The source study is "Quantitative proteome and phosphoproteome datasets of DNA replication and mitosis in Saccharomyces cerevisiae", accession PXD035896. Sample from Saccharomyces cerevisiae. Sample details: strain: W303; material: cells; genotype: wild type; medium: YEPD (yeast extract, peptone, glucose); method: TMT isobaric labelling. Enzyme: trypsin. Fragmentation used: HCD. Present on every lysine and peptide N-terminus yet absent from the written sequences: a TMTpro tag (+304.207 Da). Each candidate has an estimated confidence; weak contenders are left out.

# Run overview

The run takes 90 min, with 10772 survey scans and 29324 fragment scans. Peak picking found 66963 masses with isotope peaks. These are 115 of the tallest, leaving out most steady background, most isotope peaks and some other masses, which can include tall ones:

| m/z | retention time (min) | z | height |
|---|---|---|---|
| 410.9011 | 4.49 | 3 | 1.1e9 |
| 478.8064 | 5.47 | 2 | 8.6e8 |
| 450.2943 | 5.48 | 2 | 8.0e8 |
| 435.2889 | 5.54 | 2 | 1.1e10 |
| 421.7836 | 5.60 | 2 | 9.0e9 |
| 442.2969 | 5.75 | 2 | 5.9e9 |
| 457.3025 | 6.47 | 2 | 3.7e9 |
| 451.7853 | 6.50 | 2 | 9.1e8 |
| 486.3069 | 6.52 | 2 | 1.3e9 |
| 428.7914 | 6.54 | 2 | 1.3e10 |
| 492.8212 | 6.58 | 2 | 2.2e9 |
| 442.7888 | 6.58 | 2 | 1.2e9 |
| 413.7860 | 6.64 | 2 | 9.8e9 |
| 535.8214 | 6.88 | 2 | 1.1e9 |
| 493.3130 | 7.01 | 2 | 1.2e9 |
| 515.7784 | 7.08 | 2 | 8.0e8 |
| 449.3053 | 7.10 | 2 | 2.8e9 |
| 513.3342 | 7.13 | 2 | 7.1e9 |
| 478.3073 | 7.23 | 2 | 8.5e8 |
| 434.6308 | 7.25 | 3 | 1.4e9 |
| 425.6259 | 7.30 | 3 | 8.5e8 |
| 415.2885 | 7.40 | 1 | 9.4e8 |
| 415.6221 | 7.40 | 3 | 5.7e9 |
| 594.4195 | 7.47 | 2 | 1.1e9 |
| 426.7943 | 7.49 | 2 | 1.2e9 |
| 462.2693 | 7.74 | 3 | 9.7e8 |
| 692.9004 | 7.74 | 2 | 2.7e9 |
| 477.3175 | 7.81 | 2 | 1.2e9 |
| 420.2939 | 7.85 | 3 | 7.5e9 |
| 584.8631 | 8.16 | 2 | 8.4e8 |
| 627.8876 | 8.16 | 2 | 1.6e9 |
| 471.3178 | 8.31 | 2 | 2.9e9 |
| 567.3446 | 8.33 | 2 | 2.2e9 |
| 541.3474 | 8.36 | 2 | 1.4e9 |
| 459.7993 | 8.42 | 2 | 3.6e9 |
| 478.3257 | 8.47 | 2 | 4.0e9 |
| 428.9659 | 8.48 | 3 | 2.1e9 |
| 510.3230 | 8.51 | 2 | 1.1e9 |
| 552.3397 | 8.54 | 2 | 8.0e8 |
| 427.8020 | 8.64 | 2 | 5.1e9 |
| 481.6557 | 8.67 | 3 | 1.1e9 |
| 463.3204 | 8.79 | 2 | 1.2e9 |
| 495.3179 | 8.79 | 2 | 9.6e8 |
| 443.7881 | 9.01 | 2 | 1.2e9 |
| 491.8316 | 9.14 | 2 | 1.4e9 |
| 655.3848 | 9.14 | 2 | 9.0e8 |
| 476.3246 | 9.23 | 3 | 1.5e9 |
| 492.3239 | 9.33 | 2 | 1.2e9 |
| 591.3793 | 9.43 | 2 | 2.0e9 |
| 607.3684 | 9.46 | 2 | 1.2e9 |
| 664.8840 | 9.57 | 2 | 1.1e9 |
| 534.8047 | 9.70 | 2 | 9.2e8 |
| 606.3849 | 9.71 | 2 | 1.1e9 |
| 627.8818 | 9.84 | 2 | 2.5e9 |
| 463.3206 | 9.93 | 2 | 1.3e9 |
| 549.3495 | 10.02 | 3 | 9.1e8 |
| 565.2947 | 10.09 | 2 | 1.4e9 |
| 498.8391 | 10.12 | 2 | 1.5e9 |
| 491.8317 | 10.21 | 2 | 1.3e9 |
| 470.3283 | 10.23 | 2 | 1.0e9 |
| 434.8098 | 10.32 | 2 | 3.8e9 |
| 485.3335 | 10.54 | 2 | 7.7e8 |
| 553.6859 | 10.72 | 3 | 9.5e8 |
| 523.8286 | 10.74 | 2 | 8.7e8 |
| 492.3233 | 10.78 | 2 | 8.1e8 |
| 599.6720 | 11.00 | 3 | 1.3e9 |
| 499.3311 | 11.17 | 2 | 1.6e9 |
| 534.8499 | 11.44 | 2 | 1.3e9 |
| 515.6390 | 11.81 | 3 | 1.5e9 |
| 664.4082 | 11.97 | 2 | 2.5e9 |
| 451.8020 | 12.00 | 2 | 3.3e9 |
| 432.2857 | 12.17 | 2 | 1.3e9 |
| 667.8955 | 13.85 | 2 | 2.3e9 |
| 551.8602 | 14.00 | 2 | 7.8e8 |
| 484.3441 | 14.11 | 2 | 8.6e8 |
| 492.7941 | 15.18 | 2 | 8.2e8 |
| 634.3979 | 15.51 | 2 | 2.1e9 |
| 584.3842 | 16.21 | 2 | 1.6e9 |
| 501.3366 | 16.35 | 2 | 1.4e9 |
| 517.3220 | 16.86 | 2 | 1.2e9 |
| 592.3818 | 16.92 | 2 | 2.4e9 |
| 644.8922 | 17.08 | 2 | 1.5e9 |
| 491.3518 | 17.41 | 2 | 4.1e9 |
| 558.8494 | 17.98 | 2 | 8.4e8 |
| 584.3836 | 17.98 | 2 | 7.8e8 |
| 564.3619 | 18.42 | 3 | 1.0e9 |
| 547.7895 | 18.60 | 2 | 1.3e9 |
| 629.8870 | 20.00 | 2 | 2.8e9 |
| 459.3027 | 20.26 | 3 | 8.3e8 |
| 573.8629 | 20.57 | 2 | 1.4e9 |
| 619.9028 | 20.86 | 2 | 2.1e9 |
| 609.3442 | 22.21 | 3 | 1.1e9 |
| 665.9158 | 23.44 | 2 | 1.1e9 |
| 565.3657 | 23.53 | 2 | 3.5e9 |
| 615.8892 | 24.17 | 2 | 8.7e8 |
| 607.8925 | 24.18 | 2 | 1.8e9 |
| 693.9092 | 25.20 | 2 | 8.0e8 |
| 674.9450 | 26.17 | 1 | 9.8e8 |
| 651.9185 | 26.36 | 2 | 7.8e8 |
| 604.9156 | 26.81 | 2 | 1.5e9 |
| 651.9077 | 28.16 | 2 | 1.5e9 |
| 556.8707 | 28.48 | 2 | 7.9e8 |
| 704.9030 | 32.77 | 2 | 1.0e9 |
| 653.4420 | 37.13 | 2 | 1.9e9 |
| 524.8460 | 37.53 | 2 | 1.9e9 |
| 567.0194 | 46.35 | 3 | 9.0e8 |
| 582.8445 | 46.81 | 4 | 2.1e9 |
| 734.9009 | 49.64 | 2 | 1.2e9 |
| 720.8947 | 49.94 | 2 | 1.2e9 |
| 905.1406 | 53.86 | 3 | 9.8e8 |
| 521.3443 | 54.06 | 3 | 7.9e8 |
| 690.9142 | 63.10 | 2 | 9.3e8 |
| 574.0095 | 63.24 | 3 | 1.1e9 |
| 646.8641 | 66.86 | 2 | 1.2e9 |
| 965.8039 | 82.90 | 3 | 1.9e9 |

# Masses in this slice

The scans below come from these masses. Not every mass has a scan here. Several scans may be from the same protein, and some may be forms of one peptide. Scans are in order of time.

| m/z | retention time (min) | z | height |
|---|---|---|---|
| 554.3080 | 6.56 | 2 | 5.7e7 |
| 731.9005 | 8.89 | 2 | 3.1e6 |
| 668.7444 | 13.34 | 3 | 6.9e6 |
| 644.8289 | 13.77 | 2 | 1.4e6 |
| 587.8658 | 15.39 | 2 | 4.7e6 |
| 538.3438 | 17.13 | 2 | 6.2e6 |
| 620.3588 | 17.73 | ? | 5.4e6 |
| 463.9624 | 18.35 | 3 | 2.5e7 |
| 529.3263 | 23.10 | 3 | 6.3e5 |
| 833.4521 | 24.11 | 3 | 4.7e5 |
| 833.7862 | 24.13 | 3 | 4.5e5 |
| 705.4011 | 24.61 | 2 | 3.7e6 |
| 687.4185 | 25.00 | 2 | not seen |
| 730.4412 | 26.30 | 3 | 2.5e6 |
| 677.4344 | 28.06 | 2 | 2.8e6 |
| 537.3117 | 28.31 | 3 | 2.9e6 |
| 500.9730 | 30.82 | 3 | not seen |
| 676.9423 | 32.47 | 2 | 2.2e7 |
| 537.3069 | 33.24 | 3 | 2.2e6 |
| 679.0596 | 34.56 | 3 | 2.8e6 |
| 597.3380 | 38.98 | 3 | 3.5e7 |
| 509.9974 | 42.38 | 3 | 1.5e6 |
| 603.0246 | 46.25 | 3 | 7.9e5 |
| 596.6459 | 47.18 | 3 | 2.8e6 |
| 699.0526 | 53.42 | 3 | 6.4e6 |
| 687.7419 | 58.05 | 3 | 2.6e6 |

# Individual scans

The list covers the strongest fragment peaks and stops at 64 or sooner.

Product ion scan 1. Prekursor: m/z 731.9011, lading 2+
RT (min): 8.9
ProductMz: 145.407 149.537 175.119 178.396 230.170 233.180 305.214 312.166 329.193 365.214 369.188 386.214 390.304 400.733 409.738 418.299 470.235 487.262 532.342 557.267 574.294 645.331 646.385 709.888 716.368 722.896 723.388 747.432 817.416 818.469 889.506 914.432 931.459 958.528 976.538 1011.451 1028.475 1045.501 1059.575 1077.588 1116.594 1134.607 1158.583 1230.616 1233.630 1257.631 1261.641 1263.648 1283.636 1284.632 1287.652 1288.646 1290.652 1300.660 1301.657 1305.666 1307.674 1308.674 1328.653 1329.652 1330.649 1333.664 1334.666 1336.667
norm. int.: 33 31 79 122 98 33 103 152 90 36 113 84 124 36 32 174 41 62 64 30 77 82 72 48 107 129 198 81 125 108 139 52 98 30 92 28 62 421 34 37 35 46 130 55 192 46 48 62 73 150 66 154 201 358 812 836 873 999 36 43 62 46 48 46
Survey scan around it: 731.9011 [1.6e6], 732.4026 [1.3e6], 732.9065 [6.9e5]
ID: LNNTAASTGPGR, probability 99%
From: Prefoldin subunit 6 (YKE2, P52553)
Annotated peaks:
* 175.119 = y1
* 305.214 = intact tag
* 312.166 = y3-NH3
* 329.193 = y3
* 369.188 = y4-NH3
* 386.214 = y4
* 390.304 = a1
* 418.299 = b1
* 470.235 = y5-NH3
* 487.262 = y5
* 532.342 = b2
* 557.267 = y6-NH3
* 574.294 = y6
* 645.331 = y7
* 646.385 = b3
* 716.368 = y8
* 722.896 = parent-H2O^2
* 723.388 = parent-NH3^2
* 747.432 = b4
* 817.416 = y9
* 818.469 = b5
* 889.506 = b6
* 914.432 = y10-NH3
* 931.459 = y10
* 958.528 = b7-H2O
* 976.538 = b7
* 1028.475 = y11-NH3
* 1045.501 = y11
* 1059.575 = b8-H2O
* 1077.588 = b8
* 1116.594 = b9-H2O
* 1134.607 = b9

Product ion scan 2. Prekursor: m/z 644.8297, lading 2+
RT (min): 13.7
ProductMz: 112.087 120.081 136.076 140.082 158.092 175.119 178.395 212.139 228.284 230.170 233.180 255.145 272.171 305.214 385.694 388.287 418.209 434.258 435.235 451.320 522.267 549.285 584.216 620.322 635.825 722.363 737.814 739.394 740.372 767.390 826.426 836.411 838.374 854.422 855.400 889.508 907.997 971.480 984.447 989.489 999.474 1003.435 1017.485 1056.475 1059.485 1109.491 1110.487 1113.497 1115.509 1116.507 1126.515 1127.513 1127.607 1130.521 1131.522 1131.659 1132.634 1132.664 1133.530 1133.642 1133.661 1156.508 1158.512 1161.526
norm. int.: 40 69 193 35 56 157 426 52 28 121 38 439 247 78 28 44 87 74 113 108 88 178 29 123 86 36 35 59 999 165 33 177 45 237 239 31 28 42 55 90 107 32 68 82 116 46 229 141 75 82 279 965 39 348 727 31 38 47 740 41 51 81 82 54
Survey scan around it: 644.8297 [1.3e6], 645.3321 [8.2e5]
ID: EDAFSYPR, probability 99%
From: 26S proteasome regulatory subunit RPN2 (RPN2, P32565)
Annotated peaks:
* 112.087 = immonium R-NH3
* 120.081 = immonium F
* 136.076 = immonium Y
* 158.092 = y1-NH3
* 175.119 = y1
* 255.145 = y2-NH3
* 272.171 = y2
* 305.214 = intact tag
* 418.209 = y3-NH3
* 434.258 = b1
* 435.235 = y3
* 522.267 = y4
* 549.285 = b2
* 620.322 = b3
* 635.825 = parent-H2O^2
* 722.363 = y6-H2O
* 739.394 = a4
* 740.372 = y6
* 767.390 = b4
* 826.426 = a5
* 836.411 = b5-H2O
* 838.374 = y7-NH3
* 854.422 = b5
* 855.400 = y7
* 989.489 = a6
* 999.474 = b6-H2O
* 1017.485 = b6

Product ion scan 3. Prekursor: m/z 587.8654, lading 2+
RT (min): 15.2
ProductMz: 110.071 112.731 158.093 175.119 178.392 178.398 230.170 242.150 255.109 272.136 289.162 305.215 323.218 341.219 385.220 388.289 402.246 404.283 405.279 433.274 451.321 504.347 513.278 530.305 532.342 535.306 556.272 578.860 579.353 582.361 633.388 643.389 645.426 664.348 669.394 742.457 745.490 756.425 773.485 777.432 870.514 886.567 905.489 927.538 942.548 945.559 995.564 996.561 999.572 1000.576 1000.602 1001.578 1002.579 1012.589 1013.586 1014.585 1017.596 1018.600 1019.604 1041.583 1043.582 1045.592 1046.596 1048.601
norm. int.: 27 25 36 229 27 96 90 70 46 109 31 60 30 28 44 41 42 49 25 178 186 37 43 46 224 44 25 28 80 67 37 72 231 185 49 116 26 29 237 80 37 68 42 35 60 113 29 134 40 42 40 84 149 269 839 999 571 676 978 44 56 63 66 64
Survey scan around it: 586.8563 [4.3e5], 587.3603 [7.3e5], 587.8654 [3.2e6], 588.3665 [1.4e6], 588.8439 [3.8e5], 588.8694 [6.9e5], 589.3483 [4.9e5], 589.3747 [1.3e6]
ID: QVLQLNR, probability 99%
From: Protein PTI1 (PTI1, P39927)
Annotated peaks:
* 158.093 = y1-NH3
* 175.119 = y1
* 272.136 = y2-NH3
* 289.162 = y2
* 305.215 = intact tag
* 341.219 = VLQ internal
* 385.220 = y3-NH3
* 402.246 = y3
* 405.279 = a1
* 433.274 = b1
* 504.347 = a2
* 513.278 = y4-NH3
* 530.305 = y4
* 532.342 = b2
* 578.860 = parent-H2O^2
* 579.353 = parent-NH3^2
* 643.389 = y5
* 645.426 = b3
* 742.457 = y6
* 745.490 = a4
* 773.485 = b4
* 886.567 = b5
Further peaks fit a co-eluting peptide: TEELQTSSMK/3 at m/z 587.99, with y1 451.321, b2 535.306, y2 582.361, b3 664.348, y3 669.394, y4 756.425, b4 777.432, b5 905.489

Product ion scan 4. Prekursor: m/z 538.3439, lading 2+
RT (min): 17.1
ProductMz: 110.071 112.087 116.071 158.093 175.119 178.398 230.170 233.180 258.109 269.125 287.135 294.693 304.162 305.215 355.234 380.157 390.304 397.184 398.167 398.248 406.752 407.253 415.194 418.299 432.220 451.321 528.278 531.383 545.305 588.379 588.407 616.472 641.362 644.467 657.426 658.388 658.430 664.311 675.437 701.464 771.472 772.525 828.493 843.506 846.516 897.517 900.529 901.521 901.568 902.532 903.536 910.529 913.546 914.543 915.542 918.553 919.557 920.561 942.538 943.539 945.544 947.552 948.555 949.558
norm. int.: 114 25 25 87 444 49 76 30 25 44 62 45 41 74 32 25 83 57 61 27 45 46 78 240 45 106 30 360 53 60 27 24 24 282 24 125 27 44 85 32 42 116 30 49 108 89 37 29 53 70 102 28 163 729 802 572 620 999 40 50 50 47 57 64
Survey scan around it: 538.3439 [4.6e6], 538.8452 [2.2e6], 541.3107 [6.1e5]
ID: IIGALER, probability 45% / something unlisted, probability 55%
From: Monopolin complex subunit MAM1 (MAM1, P40065), if the peptide is right
Annotated peaks:
* 112.087 = immonium R-NH3
* 158.093 = y1-NH3
* 175.119 = y1
* 287.135 = y2-NH3
* 304.162 = y2
* 305.215 = intact tag
* 355.234 = IGAL internal
* 390.304 = a1
* 418.299 = b1
* 528.278 = y5-NH3
* 531.383 = b2
* 545.305 = y5
* 588.407 = b3
* 641.362 = y6-NH3
* 658.388 = y6
* 772.525 = b5
* 901.568 = b6

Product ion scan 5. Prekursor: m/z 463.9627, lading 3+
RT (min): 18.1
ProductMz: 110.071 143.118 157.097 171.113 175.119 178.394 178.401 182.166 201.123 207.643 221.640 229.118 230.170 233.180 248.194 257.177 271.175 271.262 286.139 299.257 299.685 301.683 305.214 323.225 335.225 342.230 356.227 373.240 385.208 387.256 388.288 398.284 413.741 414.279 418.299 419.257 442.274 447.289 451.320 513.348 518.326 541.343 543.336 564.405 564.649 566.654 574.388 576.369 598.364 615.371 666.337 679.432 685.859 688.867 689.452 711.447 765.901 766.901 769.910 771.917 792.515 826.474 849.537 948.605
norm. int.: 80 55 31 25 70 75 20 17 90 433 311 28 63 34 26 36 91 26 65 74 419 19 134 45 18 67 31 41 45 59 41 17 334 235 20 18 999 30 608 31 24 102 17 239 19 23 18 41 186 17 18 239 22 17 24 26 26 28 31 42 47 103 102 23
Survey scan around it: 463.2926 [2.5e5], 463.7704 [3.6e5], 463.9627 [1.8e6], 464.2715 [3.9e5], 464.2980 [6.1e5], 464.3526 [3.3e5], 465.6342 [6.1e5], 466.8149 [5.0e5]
ID: HVGLDIK, probability 99%
From: Isocitrate dehydrogenase [NAD] subunit 1, mitochondrial (IDH1, P28834)
Annotated peaks:
* 110.071 = immonium H
* 143.118 = GL-CO internal
* 157.097 = VG internal
* 171.113 = GL internal
* 201.123 = LD-CO internal
* 221.640 = b1^2
* 229.118 = LD internal
* 271.175 = b2^2
* 286.139 = GLD internal
* 299.685 = b3^2
* 305.214 = intact tag
* 356.227 = b4^2
* 385.208 = VGLD internal
* 413.741 = b5^2
* 414.279 = a1
* 442.274 = b1
* 451.320 = y1
* 513.348 = a2
* 541.343 = b2
* 564.405 = y2
* 598.364 = b3
* 679.432 = y3
* 711.447 = b4
* 792.515 = y4
* 826.474 = b5
* 849.537 = y5
* 948.605 = y6

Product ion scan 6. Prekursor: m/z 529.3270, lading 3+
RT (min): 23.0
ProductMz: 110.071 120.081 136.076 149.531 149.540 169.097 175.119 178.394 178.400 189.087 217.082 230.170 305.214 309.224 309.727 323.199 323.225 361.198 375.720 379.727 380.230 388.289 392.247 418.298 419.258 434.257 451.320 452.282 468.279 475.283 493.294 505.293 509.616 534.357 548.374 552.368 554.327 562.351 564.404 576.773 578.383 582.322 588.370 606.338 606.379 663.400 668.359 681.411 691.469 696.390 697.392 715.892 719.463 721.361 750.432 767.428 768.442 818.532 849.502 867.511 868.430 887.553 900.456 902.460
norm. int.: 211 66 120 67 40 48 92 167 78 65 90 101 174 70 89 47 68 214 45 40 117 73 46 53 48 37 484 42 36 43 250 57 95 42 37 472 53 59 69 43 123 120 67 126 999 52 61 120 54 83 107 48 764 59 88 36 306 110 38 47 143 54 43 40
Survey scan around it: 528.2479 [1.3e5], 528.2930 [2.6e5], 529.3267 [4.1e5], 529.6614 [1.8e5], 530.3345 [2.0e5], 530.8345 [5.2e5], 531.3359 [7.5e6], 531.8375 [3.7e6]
ID: STLIVSETK, probability 99%
From: Nucleolar protein 58 (NOP58, Q12499)
Annotated peaks:
* 189.087 = SE-CO internal
* 217.082 = SE internal
* 305.214 = intact tag
* 375.720 = y4-H2O^2
* 392.247 = b1
* 434.257 = y5^2
* 451.320 = y1
* 475.283 = b2-H2O
* 493.294 = b2
* 534.357 = y2-H2O
* 552.368 = y2
* 578.383 = a3
* 588.370 = b3-H2O
* 606.379 = b3
* 663.400 = y3-H2O
* 681.411 = y3
* 691.469 = a4
* 719.463 = b4
* 750.432 = y4-H2O
* 768.442 = y4
* 818.532 = b5
* 849.502 = y5-H2O
* 867.511 = y5
* 887.553 = b6-H2O

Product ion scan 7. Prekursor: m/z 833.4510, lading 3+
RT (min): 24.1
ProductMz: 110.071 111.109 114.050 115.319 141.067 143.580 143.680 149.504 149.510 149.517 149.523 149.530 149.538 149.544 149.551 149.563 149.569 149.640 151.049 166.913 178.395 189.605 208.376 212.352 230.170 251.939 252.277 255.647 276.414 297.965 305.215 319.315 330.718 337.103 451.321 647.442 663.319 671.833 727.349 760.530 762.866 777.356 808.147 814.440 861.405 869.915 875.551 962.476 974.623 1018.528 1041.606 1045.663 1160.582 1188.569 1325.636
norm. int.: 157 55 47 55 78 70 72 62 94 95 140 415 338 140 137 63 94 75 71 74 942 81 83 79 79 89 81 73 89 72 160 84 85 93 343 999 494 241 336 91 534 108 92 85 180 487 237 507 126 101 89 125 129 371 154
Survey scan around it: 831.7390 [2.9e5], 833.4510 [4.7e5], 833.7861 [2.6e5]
ID: VNEGEEPEHQAVDIPVK, probability 99%
From: Silent chromatin protein ESC1 (ESC1, Q03661)
Annotated peaks:
* 110.071 = immonium H
* 305.215 = intact tag
* 451.321 = y1
* 647.442 = y3
* 663.319 = b9^2
* 727.349 = b10^2
* 760.530 = y4
* 762.866 = b11^2
* 861.405 = b13-NH3^2
* 869.915 = b13^2
* 875.551 = y5
* 962.476 = b6
* 974.623 = y6
* 1045.663 = y7
* 1160.582 = a8
* 1188.569 = b8
* 1325.636 = b9

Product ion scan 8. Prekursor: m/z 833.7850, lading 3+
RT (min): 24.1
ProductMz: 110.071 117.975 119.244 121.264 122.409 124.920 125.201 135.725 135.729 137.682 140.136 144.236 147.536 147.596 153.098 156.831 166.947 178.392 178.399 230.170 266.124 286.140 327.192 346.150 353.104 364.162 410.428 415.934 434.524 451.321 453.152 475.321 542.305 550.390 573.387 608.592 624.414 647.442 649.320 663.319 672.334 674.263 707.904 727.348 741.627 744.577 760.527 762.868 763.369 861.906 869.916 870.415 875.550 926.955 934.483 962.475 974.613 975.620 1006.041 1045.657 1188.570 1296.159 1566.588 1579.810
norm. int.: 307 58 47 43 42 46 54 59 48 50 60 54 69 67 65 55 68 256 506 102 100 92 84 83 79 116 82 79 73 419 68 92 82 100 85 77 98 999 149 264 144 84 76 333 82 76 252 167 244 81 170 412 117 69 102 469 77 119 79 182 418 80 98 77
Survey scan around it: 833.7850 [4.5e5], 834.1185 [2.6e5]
ID: VNEGEEPEHQAVDIPVK at M+1, probability 99%
From: Silent chromatin protein ESC1 (ESC1, Q03661)
Annotated peaks:
* 110.071 = immonium H
* 266.124 = HQ internal
* 286.140 = AVD internal
* 346.150 = PEH-H2O internal
* 364.162 = PEH internal
* 451.321 = y1
* 550.390 = y2
* 647.442 = y3
* 663.319 = b9^2
* 727.348 = b10^2
* 760.527 = y4
* 762.868 = b11^2
* 763.369 = b11^2+i
* 869.916 = b13^2
* 870.415 = b13^2+i
* 875.550 = y5
* 934.483 = a6
* 962.475 = b6
* 974.613 = y6
* 975.620 = y6+i
* 1045.657 = y7
* 1188.570 = b8

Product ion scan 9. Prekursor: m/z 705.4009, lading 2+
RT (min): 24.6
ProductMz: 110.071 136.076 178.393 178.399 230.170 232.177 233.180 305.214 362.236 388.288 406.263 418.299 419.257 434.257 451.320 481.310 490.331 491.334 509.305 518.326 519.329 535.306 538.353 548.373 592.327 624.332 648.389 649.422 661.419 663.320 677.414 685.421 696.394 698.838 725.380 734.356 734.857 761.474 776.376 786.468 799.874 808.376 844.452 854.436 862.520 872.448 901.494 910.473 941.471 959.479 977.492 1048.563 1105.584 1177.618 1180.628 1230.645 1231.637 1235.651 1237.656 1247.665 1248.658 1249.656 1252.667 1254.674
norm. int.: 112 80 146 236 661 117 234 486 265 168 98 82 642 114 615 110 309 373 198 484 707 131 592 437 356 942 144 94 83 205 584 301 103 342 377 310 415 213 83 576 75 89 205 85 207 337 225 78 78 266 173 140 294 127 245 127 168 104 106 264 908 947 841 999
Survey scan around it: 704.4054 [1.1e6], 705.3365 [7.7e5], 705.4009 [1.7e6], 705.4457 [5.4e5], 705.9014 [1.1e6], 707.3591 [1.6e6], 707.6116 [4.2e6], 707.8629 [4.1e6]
ID: GFDTFSK, probability 99%
From: Chromatin modification-related protein EAF6 (EAF6, P47128)
Annotated peaks:
* 305.214 = intact tag
* 362.236 = b1
* 451.320 = y1
* 481.310 = a2
* 509.305 = b2
* 538.353 = y2
* 624.332 = b3
* 685.421 = y3
* 696.394 = parent-H2O^2
* 725.380 = b4
* 786.468 = y4
* 844.452 = a5
* 854.436 = b5-H2O
* 872.448 = b5
* 901.494 = y5
* 941.471 = b6-H2O
* 959.479 = b6
* 1048.563 = y6

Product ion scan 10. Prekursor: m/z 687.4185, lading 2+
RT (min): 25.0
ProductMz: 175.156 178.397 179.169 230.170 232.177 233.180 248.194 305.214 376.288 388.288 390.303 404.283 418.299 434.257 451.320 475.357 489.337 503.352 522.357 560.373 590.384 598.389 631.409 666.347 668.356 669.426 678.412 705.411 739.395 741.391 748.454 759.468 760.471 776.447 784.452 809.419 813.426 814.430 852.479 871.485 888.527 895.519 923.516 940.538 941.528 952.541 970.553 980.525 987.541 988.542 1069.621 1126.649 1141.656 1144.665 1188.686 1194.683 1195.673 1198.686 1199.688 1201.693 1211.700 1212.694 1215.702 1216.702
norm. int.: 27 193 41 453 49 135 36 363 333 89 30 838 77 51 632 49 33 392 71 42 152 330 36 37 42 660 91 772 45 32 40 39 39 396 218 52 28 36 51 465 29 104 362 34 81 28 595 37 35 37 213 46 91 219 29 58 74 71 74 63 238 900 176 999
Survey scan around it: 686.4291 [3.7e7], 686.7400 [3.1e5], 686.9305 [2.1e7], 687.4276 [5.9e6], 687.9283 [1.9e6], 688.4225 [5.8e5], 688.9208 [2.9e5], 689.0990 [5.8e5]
ID: VVSDAFK, probability 99%
From: Protease A inhibitor 3 (PAI3, P01094)
Annotated peaks:
* 305.214 = intact tag
* 376.288 = a1
* 404.283 = b1
* 451.320 = y1
* 475.357 = a2
* 503.352 = b2
* 590.384 = b3
* 598.389 = y2
* 669.426 = y3
* 678.412 = parent-H2O^2
* 705.411 = b4
* 748.454 = a5
* 776.447 = b5
* 784.452 = y4
* 871.485 = y5
* 895.519 = a6
* 923.516 = b6
* 952.541 = y6-H2O
* 970.553 = y6

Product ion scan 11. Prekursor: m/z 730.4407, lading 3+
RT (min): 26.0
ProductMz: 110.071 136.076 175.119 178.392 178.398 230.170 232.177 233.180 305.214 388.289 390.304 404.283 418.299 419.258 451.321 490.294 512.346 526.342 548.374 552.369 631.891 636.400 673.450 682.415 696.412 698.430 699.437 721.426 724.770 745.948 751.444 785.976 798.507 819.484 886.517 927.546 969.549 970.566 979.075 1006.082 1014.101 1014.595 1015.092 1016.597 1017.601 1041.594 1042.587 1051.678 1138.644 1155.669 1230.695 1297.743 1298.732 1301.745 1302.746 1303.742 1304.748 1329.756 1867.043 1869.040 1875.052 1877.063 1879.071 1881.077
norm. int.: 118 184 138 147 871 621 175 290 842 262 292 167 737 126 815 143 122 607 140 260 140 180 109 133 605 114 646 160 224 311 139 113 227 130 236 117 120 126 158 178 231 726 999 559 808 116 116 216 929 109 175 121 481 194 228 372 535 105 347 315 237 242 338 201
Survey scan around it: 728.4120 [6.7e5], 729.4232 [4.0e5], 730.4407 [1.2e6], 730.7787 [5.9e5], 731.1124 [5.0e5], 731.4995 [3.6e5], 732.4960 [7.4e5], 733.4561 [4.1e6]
ID: ISNKPNEVFTK, probability 99%
From: Altered inheritance of mitochondria protein 9, mitochondrial (AIM9, P40053)
Annotated peaks:
* 305.214 = intact tag
* 390.304 = a1
* 418.299 = b1
* 451.321 = y1
* 526.342 = b4^2
* 552.369 = y2
* 631.891 = b6^2
* 682.415 = y3-NH3
* 696.412 = b7^2
* 699.437 = y3
* 724.770 = parent-NH3^3
* 745.948 = b8^2
* 785.976 = y8^2
* 798.507 = y4
* 819.484 = b9^2
* 886.517 = y10^2
* 927.546 = y5
* 1041.594 = y6
* 1051.678 = b4
* 1138.644 = y7

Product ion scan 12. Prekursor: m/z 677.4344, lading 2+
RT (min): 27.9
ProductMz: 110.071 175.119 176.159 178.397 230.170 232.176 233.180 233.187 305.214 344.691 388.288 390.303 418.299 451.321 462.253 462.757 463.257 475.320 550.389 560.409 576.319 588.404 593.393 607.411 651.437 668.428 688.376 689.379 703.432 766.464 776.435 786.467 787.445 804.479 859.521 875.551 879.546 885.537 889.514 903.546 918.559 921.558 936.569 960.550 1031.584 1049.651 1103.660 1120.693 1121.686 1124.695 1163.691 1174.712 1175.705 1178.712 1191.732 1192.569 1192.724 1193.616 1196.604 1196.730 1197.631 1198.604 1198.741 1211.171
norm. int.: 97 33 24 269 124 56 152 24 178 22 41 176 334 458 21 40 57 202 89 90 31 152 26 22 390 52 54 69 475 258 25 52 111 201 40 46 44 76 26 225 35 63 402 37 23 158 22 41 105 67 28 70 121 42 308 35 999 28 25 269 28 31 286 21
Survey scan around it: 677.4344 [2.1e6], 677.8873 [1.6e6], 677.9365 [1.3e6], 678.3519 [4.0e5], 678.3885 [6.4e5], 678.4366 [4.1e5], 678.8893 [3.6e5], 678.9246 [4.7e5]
ID: LGIDTVK, probability 99%
From: Vacuolar serine-type carboxypeptidase ATG42 (ATG42, P38109)
Annotated peaks:
* 305.214 = intact tag
* 390.303 = a1
* 418.299 = b1
* 451.321 = y1
* 475.320 = b2
* 550.389 = y2
* 560.409 = a3
* 588.404 = b3
* 651.437 = y3
* 668.428 = parent-H2O^2
* 703.432 = b4
* 766.464 = y4
* 786.467 = b5-H2O
* 804.479 = b5
* 875.551 = a6
* 879.546 = y5
* 885.537 = b6-H2O
* 903.546 = b6
* 918.559 = y6-H2O
* 936.569 = y6

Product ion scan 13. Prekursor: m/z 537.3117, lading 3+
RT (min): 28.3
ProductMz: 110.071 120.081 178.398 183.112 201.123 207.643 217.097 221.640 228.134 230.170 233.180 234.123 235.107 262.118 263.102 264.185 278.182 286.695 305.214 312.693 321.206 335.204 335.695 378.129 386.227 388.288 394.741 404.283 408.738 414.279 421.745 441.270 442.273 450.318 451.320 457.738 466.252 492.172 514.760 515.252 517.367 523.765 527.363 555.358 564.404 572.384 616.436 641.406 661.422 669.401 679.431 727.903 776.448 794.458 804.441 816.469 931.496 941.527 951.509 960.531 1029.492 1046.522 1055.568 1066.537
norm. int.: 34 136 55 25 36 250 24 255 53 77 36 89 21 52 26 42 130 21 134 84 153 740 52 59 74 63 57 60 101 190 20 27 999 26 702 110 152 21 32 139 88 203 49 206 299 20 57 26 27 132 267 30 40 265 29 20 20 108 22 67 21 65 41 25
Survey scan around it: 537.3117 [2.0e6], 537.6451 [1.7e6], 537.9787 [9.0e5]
ID: HLNFDDLK, probability 99%
From: tRNA pseudouridine synthase 4 (PUS4, P48567)
Annotated peaks:
* 110.071 = immonium H
* 120.081 = immonium F
* 221.640 = b1^2
* 228.134 = LN internal
* 234.123 = NF-CO internal
* 235.107 = FD-CO internal
* 262.118 = NF internal
* 263.102 = FD internal
* 278.182 = b2^2
* 305.214 = intact tag
* 335.204 = b3^2
* 378.129 = FDD internal
* 408.738 = b4^2
* 414.279 = a1
* 442.273 = b1
* 451.320 = y1
* 457.738 = b5-NH3^2
* 466.252 = b5^2
* 492.172 = NFDD internal
* 514.760 = b6-H2O^2
* 515.252 = b6-NH3^2
* 523.765 = b6^2
* 527.363 = a2
* 555.358 = b2
* 564.404 = y2
* 641.406 = a3
* 661.422 = y3-H2O
* 669.401 = b3
* 679.431 = y3
* 776.448 = y4-H2O
* 794.458 = y4
* 816.469 = b4
* 931.496 = b5
* 941.527 = y5
* 1029.492 = b6-NH3
* 1046.522 = b6
* 1055.568 = y6

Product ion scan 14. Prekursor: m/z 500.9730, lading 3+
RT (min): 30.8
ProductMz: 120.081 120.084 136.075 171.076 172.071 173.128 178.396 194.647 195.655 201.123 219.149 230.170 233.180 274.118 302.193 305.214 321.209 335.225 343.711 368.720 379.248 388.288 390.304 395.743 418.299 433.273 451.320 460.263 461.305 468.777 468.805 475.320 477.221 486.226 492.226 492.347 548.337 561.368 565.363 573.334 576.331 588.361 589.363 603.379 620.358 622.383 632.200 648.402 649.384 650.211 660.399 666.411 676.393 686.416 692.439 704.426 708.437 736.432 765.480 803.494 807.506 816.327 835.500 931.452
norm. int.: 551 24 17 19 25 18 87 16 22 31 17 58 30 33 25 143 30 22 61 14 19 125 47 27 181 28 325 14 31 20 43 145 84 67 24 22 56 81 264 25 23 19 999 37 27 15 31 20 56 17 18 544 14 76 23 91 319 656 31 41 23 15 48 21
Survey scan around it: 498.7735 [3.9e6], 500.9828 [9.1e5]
ID: IGNFVTNK, probability 99%
From: KRR1 small subunit processome component (KRR1, P25586)
Annotated peaks:
* 120.081 = immonium F
* 172.071 = GN internal
* 173.128 = VT-CO internal
* 201.123 = VT internal
* 305.214 = intact tag
* 390.304 = a1
* 418.299 = b1
* 451.320 = y1
* 475.320 = b2
* 548.337 = y2-NH3
* 561.368 = a3
* 565.363 = y2
* 589.363 = b3
* 648.402 = y3-H2O
* 649.384 = y3-NH3
* 666.411 = y3
* 708.437 = a4
* 736.432 = b4
* 765.480 = y4
* 807.506 = a5
* 835.500 = b5

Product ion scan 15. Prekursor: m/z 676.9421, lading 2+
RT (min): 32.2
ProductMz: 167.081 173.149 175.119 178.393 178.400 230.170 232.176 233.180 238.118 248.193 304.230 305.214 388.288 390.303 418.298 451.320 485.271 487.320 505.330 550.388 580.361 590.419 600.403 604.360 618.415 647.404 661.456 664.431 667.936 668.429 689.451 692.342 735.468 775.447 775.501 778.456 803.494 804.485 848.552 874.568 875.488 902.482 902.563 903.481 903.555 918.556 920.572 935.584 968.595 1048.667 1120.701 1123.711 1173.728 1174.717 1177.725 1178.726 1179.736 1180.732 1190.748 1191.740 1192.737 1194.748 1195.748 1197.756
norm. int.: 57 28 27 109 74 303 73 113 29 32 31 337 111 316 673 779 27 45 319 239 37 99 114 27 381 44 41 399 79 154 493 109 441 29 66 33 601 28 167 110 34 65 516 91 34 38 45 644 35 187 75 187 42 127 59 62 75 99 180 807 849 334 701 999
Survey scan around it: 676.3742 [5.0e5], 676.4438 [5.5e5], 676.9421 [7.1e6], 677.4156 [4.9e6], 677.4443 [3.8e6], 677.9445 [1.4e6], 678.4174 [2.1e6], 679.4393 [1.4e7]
ID: ISLANVK, probability 99%
From: ATP-dependent RNA helicase DED1 (DED1, P06634)
Annotated peaks:
* 305.214 = intact tag
* 390.303 = a1
* 418.298 = b1
* 451.320 = y1
* 487.320 = b2-H2O
* 505.330 = b2
* 550.388 = y2
* 590.419 = a3
* 600.403 = b3-H2O
* 618.415 = b3
* 647.404 = y3-NH3
* 661.456 = a4
* 664.431 = y3
* 667.936 = parent-H2O^2
* 668.429 = parent-NH3^2
* 689.451 = b4
* 735.468 = y4
* 775.501 = a5
* 803.494 = b5
* 848.552 = y5
* 874.568 = a6
* 902.563 = b6
* 918.556 = y6-NH3
* 935.584 = y6

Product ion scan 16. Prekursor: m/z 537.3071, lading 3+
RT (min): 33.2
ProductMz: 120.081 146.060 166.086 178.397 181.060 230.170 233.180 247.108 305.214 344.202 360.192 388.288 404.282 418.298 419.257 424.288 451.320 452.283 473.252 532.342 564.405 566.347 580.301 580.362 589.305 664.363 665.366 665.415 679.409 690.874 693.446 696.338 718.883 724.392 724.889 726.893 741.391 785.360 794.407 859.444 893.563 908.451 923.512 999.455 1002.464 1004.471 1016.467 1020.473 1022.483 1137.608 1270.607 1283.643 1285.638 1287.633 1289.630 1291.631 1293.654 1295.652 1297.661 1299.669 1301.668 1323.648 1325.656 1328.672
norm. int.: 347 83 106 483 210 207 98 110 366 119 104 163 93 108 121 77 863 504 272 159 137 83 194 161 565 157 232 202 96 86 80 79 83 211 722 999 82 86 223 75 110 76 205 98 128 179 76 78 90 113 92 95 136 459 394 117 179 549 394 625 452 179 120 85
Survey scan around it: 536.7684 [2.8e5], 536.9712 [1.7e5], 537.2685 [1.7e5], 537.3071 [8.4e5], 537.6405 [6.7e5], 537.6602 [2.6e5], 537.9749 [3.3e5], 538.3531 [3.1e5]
ID: VPWEEDVK, probability 40% / something unlisted, probability 60%
From: COPII coat assembly protein SEC16 (SEC16, P48415), if the peptide is right
Annotated peaks:
* 305.214 = intact tag
* 404.282 = b1
* 451.320 = y1
* 665.415 = y3
* 923.512 = y5

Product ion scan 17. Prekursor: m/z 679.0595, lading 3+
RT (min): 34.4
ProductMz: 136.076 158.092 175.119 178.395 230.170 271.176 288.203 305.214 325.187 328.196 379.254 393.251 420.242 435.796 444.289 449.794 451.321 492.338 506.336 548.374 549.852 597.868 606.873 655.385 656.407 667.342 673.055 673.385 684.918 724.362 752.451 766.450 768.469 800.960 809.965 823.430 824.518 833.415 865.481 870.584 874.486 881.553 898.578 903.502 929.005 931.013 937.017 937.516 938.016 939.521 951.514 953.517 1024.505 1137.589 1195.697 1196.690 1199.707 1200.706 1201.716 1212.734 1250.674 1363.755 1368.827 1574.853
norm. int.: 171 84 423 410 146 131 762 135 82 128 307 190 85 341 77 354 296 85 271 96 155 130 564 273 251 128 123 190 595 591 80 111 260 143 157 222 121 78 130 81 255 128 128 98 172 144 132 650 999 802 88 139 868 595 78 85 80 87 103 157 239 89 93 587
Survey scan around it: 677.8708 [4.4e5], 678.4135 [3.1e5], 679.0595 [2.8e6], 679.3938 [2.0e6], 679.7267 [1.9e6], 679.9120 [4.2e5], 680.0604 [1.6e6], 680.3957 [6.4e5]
ID: RPNLIISNVGYSELR, probability 99%
From: M-phase phosphoprotein 6 homolog (MPP6, P53725)
Annotated peaks:
* 136.076 = immonium Y
* 158.092 = y1-NH3
* 175.119 = y1
* 271.176 = y2-NH3
* 288.203 = y2
* 305.214 = intact tag
* 325.187 = PNL internal
* 328.196 = b3-NH3^2
* 393.251 = b4^2
* 449.794 = b5^2
* 506.336 = b6^2
* 549.852 = b7^2
* 597.868 = b8-H2O^2
* 606.873 = b8^2
* 655.385 = b3-NH3
* 656.407 = b9^2
* 667.342 = y5
* 673.055 = parent-H2O^3
* 673.385 = parent-NH3^3
* 684.918 = b10^2
* 724.362 = y6
* 766.450 = b11^2
* 768.469 = b4-NH3
* 800.960 = b12-H2O^2
* 809.965 = b12^2
* 823.430 = y7
* 865.481 = b13-H2O^2
* 870.584 = a5
* 874.486 = b13^2
* 881.553 = b5-NH3
* 898.578 = b5
* 1024.505 = y9
* 1137.589 = y10
* 1212.734 = b8
* 1250.674 = y11
* 1363.755 = y12
* 1368.827 = b10
* 1574.853 = y14

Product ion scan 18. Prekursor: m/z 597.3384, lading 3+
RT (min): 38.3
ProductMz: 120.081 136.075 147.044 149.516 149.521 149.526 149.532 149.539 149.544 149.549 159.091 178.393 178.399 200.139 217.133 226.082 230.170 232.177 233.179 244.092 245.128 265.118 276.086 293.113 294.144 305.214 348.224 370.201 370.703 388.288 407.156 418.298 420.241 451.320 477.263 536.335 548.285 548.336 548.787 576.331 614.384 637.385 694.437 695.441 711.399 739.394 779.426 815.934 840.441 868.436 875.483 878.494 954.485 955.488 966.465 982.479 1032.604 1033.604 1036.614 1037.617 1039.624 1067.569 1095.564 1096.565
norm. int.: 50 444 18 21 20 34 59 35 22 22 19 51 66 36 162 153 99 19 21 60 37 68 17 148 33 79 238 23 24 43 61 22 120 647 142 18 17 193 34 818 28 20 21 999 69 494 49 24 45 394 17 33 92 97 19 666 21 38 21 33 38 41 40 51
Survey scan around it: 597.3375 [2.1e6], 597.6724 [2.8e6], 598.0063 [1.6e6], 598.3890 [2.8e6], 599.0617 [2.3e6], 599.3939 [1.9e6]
ID: DGVYENIPFK, probability 99%
From: Cytochrome c oxidase subunit 8, mitochondrial (COX8, P04039)
Annotated peaks:
* 120.081 = immonium F
* 136.075 = immonium Y
* 217.133 = PF-CO internal
* 226.082 = EN-H2O internal
* 244.092 = EN internal
* 245.128 = PF internal
* 265.118 = YE-CO internal
* 293.113 = YE internal
* 305.214 = intact tag
* 348.224 = y3^2
* 407.156 = YEN internal
* 420.241 = b1
* 451.320 = y1
* 477.263 = b2
* 548.336 = a3
* 576.331 = b3
* 695.441 = y3
* 711.399 = a4
* 739.394 = b4
* 840.441 = a5
* 868.436 = b5
* 954.485 = a6
* 955.488 = a6+i
* 982.479 = b6
* 1033.604 = y6-H2O
* 1067.569 = a7
* 1095.564 = b7
* 1096.565 = b7+i

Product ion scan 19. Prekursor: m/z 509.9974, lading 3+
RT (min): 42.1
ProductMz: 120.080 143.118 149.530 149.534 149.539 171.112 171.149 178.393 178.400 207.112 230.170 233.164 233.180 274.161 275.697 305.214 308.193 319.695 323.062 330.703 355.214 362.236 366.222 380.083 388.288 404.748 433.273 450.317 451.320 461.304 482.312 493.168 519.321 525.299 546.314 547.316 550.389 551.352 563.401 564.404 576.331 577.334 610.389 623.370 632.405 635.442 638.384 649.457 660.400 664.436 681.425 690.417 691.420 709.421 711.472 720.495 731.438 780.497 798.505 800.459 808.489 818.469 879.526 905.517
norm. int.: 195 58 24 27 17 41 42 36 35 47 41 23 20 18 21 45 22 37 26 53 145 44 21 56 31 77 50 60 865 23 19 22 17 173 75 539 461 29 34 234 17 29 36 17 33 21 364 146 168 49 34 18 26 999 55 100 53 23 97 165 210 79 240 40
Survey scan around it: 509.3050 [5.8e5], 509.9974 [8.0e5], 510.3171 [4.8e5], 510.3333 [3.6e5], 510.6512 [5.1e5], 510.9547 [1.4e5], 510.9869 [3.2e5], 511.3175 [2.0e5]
ID: GYLAVAVVK, probability 99%
From: Serotransferrin (TF, Q29443, Bos taurus), a common contaminant
Annotated peaks:
* 143.118 = AV-CO internal
* 171.112 = AV internal
* 275.697 = y2^2
* 305.214 = intact tag
* 362.236 = b1
* 451.320 = y1
* 525.299 = b2
* 550.389 = y2
* 610.389 = a3
* 638.384 = b3
* 649.457 = y3
* 681.425 = a4
* 709.421 = b4
* 720.495 = y4
* 780.497 = a5
* 808.489 = b5
* 879.526 = b6

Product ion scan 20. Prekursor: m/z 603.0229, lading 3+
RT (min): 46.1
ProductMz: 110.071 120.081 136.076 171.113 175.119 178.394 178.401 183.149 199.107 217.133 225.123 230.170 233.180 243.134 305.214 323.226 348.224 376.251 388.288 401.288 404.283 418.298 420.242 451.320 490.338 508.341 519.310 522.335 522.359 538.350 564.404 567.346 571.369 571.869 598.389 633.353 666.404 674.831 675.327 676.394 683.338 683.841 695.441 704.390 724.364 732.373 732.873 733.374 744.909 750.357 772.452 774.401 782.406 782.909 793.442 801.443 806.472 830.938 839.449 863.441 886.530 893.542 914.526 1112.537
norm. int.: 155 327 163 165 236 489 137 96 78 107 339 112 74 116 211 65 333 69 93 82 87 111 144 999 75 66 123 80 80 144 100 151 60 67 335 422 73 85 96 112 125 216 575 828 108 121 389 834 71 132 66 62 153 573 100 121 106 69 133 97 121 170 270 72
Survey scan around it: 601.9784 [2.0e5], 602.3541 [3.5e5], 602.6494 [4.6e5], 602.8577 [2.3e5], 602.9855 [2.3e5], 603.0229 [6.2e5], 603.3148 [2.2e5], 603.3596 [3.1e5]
ID: DVNAPLPTPFK, probability 99%
From: 26S proteasome regulatory subunit RPN2 (RPN2, P32565)
Annotated peaks:
* 120.081 = immonium F
* 305.214 = intact tag
* 348.224 = y3^2
* 420.242 = b1
* 451.320 = y1
* 519.310 = b2
* 598.389 = y2
* 633.353 = b3
* 676.394 = a4
* 695.441 = y3
* 704.390 = b4
* 801.443 = b5
* 886.530 = a6
* 893.542 = y5
* 914.526 = b6

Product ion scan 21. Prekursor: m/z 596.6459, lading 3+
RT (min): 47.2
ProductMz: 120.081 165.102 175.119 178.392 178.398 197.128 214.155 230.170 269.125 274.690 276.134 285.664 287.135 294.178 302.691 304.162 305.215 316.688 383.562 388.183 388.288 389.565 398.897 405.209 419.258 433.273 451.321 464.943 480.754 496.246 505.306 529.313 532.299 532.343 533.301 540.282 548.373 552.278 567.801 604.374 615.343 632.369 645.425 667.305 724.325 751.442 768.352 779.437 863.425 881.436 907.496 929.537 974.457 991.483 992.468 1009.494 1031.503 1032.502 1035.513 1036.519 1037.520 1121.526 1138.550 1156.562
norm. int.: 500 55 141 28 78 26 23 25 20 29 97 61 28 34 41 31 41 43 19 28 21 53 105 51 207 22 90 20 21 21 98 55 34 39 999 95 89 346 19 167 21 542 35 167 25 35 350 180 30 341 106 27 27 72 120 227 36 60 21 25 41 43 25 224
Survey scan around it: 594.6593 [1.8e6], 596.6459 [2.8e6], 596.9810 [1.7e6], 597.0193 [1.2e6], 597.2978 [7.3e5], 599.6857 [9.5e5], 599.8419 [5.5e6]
ID: NNVFQLTDFTER, probability 99%
From: tRNA pseudouridine synthase 4 (PUS4, P48567)
Annotated peaks:
* 120.081 = immonium F
* 175.119 = y1
* 276.134 = FQ internal
* 287.135 = y2-NH3
* 304.162 = y2
* 305.215 = intact tag
* 388.183 = y3-NH3
* 405.209 = y3
* 419.258 = b1
* 496.246 = y8-H2O^2
* 505.306 = a2
* 533.301 = b2
* 552.278 = y4
* 604.374 = a3
* 615.343 = b3-NH3
* 632.369 = b3
* 667.305 = y5
* 751.442 = a4
* 768.352 = y6
* 779.437 = b4
* 863.425 = y7-H2O
* 881.436 = y7
* 907.496 = b5
* 991.483 = y8-H2O
* 992.468 = y8-NH3
* 1009.494 = y8
* 1138.550 = y9-H2O
* 1156.562 = y9

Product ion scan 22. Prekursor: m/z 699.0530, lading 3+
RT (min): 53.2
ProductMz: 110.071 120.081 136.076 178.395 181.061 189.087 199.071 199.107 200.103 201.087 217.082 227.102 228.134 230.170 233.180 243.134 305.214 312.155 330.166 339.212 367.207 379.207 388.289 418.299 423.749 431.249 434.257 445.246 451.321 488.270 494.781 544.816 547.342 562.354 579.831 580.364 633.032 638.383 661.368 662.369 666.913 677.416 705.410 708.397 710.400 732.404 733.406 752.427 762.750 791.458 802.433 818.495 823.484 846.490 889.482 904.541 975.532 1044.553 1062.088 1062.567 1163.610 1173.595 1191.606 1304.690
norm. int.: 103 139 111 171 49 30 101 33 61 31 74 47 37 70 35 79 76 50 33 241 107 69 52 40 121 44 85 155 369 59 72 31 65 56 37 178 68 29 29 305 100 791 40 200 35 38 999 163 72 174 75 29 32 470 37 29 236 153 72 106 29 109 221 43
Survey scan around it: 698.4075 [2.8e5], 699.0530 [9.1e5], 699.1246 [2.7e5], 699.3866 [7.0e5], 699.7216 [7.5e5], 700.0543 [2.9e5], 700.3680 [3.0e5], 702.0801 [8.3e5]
ID: ELDALESELNPEK, probability 99%
From: Vacuolar protein sorting-associated protein 20 (VPS20, Q04272)
Annotated peaks:
* 189.087 = ES-CO internal
* 199.071 = ES-H2O internal
* 199.107 = PE-CO internal
* 217.082 = ES internal
* 227.102 = PE internal
* 228.134 = LN internal
* 243.134 = LE internal
* 305.214 = intact tag
* 312.155 = LES-H2O internal
* 330.166 = LES internal
* 339.212 = y3^2
* 434.257 = b1
* 451.321 = y1
* 547.342 = b2
* 562.354 = y2-H2O
* 580.364 = y2
* 662.369 = b3
* 677.416 = y3
* 705.410 = a4
* 733.406 = b4
* 791.458 = y4
* 818.495 = a5
* 846.490 = b5
* 904.541 = y5
* 975.532 = b6
* 1044.553 = b7-H2O
* 1062.567 = b7
* 1163.610 = a8
* 1173.595 = b8-H2O
* 1191.606 = b8
* 1304.690 = b9

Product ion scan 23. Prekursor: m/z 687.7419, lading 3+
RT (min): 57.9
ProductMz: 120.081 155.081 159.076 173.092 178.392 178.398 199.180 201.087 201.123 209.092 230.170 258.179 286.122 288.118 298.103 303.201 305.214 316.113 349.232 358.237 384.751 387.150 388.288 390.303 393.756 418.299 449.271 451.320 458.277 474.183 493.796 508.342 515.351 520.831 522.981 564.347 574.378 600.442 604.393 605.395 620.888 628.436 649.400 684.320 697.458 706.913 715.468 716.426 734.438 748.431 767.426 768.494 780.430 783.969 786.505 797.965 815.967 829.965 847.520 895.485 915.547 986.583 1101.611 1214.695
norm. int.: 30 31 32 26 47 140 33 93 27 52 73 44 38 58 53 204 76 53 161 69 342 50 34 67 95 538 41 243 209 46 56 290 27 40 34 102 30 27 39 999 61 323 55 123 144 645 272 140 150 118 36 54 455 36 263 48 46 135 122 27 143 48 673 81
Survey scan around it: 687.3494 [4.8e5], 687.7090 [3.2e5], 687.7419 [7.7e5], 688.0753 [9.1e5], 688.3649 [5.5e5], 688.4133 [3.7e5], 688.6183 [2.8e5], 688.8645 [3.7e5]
ID: LPLSAEADIIEPGK, probability 99%
From: COPII coat assembly protein SEC16 (SEC16, P48415)
Annotated peaks:
* 155.081 = PG internal
* 159.076 = SA internal
* 173.092 = AE-CO internal
* 201.087 = AE internal
* 201.123 = LS internal
* 288.118 = SAE internal
* 298.103 = EAD-H2O internal
* 303.201 = y3^2
* 305.214 = intact tag
* 316.113 = EAD internal
* 387.150 = AEAD internal
* 390.303 = a1
* 418.299 = b1
* 451.320 = y1
* 508.342 = y2
* 515.351 = b2
* 600.442 = a3
* 605.395 = y3
* 628.436 = b3
* 697.458 = b4-H2O
* 715.468 = b4
* 716.426 = y4-H2O
* 734.438 = y4
* 768.494 = b5-H2O
* 786.505 = b5
* 847.520 = y5
* 915.547 = b6
* 986.583 = b7
* 1101.611 = b8
* 1214.695 = b9

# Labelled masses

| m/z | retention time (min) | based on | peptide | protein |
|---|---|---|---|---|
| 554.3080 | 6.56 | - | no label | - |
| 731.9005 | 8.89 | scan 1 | LNNTAASTGPGR | YKE2 |
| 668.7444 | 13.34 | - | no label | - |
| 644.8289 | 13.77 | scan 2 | EDAFSYPR | RPN2 |
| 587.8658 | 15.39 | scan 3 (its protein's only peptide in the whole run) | QVLQLNR | PTI1 (rests on one peptide) |
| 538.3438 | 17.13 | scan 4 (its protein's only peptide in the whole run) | IIGALER (only a guess) | MAM1, if the peptide is right (rests on one peptide) |
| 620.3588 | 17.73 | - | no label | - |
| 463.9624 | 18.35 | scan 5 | HVGLDIK | IDH1 |
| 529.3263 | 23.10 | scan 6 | STLIVSETK | NOP58 |
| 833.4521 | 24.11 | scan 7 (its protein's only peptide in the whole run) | VNEGEEPEHQAVDIPVK | ESC1 (rests on one peptide) |
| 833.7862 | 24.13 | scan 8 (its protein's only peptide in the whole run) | VNEGEEPEHQAVDIPVK at M+1 | ESC1 (rests on one peptide) |
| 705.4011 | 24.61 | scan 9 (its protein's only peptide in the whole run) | GFDTFSK | EAF6 (rests on one peptide) |
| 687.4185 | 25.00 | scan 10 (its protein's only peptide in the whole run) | VVSDAFK | PAI3 (rests on one peptide) |
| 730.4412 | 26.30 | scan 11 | ISNKPNEVFTK | AIM9 |
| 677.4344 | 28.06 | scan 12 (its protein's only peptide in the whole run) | LGIDTVK | ATG42 (rests on one peptide) |
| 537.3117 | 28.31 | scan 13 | HLNFDDLK | PUS4 |
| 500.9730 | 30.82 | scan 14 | IGNFVTNK | KRR1 |
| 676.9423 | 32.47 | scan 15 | ISLANVK | DED1 |
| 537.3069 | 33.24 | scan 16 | VPWEEDVK (only a guess) | SEC16, if the peptide is right |
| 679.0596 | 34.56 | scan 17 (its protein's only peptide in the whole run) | RPNLIISNVGYSELR | MPP6 (rests on one peptide) |
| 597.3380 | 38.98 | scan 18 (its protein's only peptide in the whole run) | DGVYENIPFK | COX8 (rests on one peptide) |
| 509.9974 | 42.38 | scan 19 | GYLAVAVVK | TF of Bos taurus, a contaminant |
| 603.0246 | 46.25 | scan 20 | DVNAPLPTPFK | RPN2 |
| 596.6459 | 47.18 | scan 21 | NNVFQLTDFTER | PUS4 |
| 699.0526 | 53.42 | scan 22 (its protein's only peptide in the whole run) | ELDALESELNPEK | VPS20 (rests on one peptide) |
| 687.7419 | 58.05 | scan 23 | LPLSAEADIIEPGK | SEC16 |

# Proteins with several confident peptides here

- Scans 2 and 20: 2 peptides of 26S proteasome regulatory subunit RPN2 (RPN2, P32565). These scans cover residues 779-786 and 925-935 of its 945 residues.
- Scans 13 and 21: 2 peptides of tRNA pseudouridine synthase 4 (PUS4, P48567). These scans cover residues 131-138 and 318-329 of its 403 residues.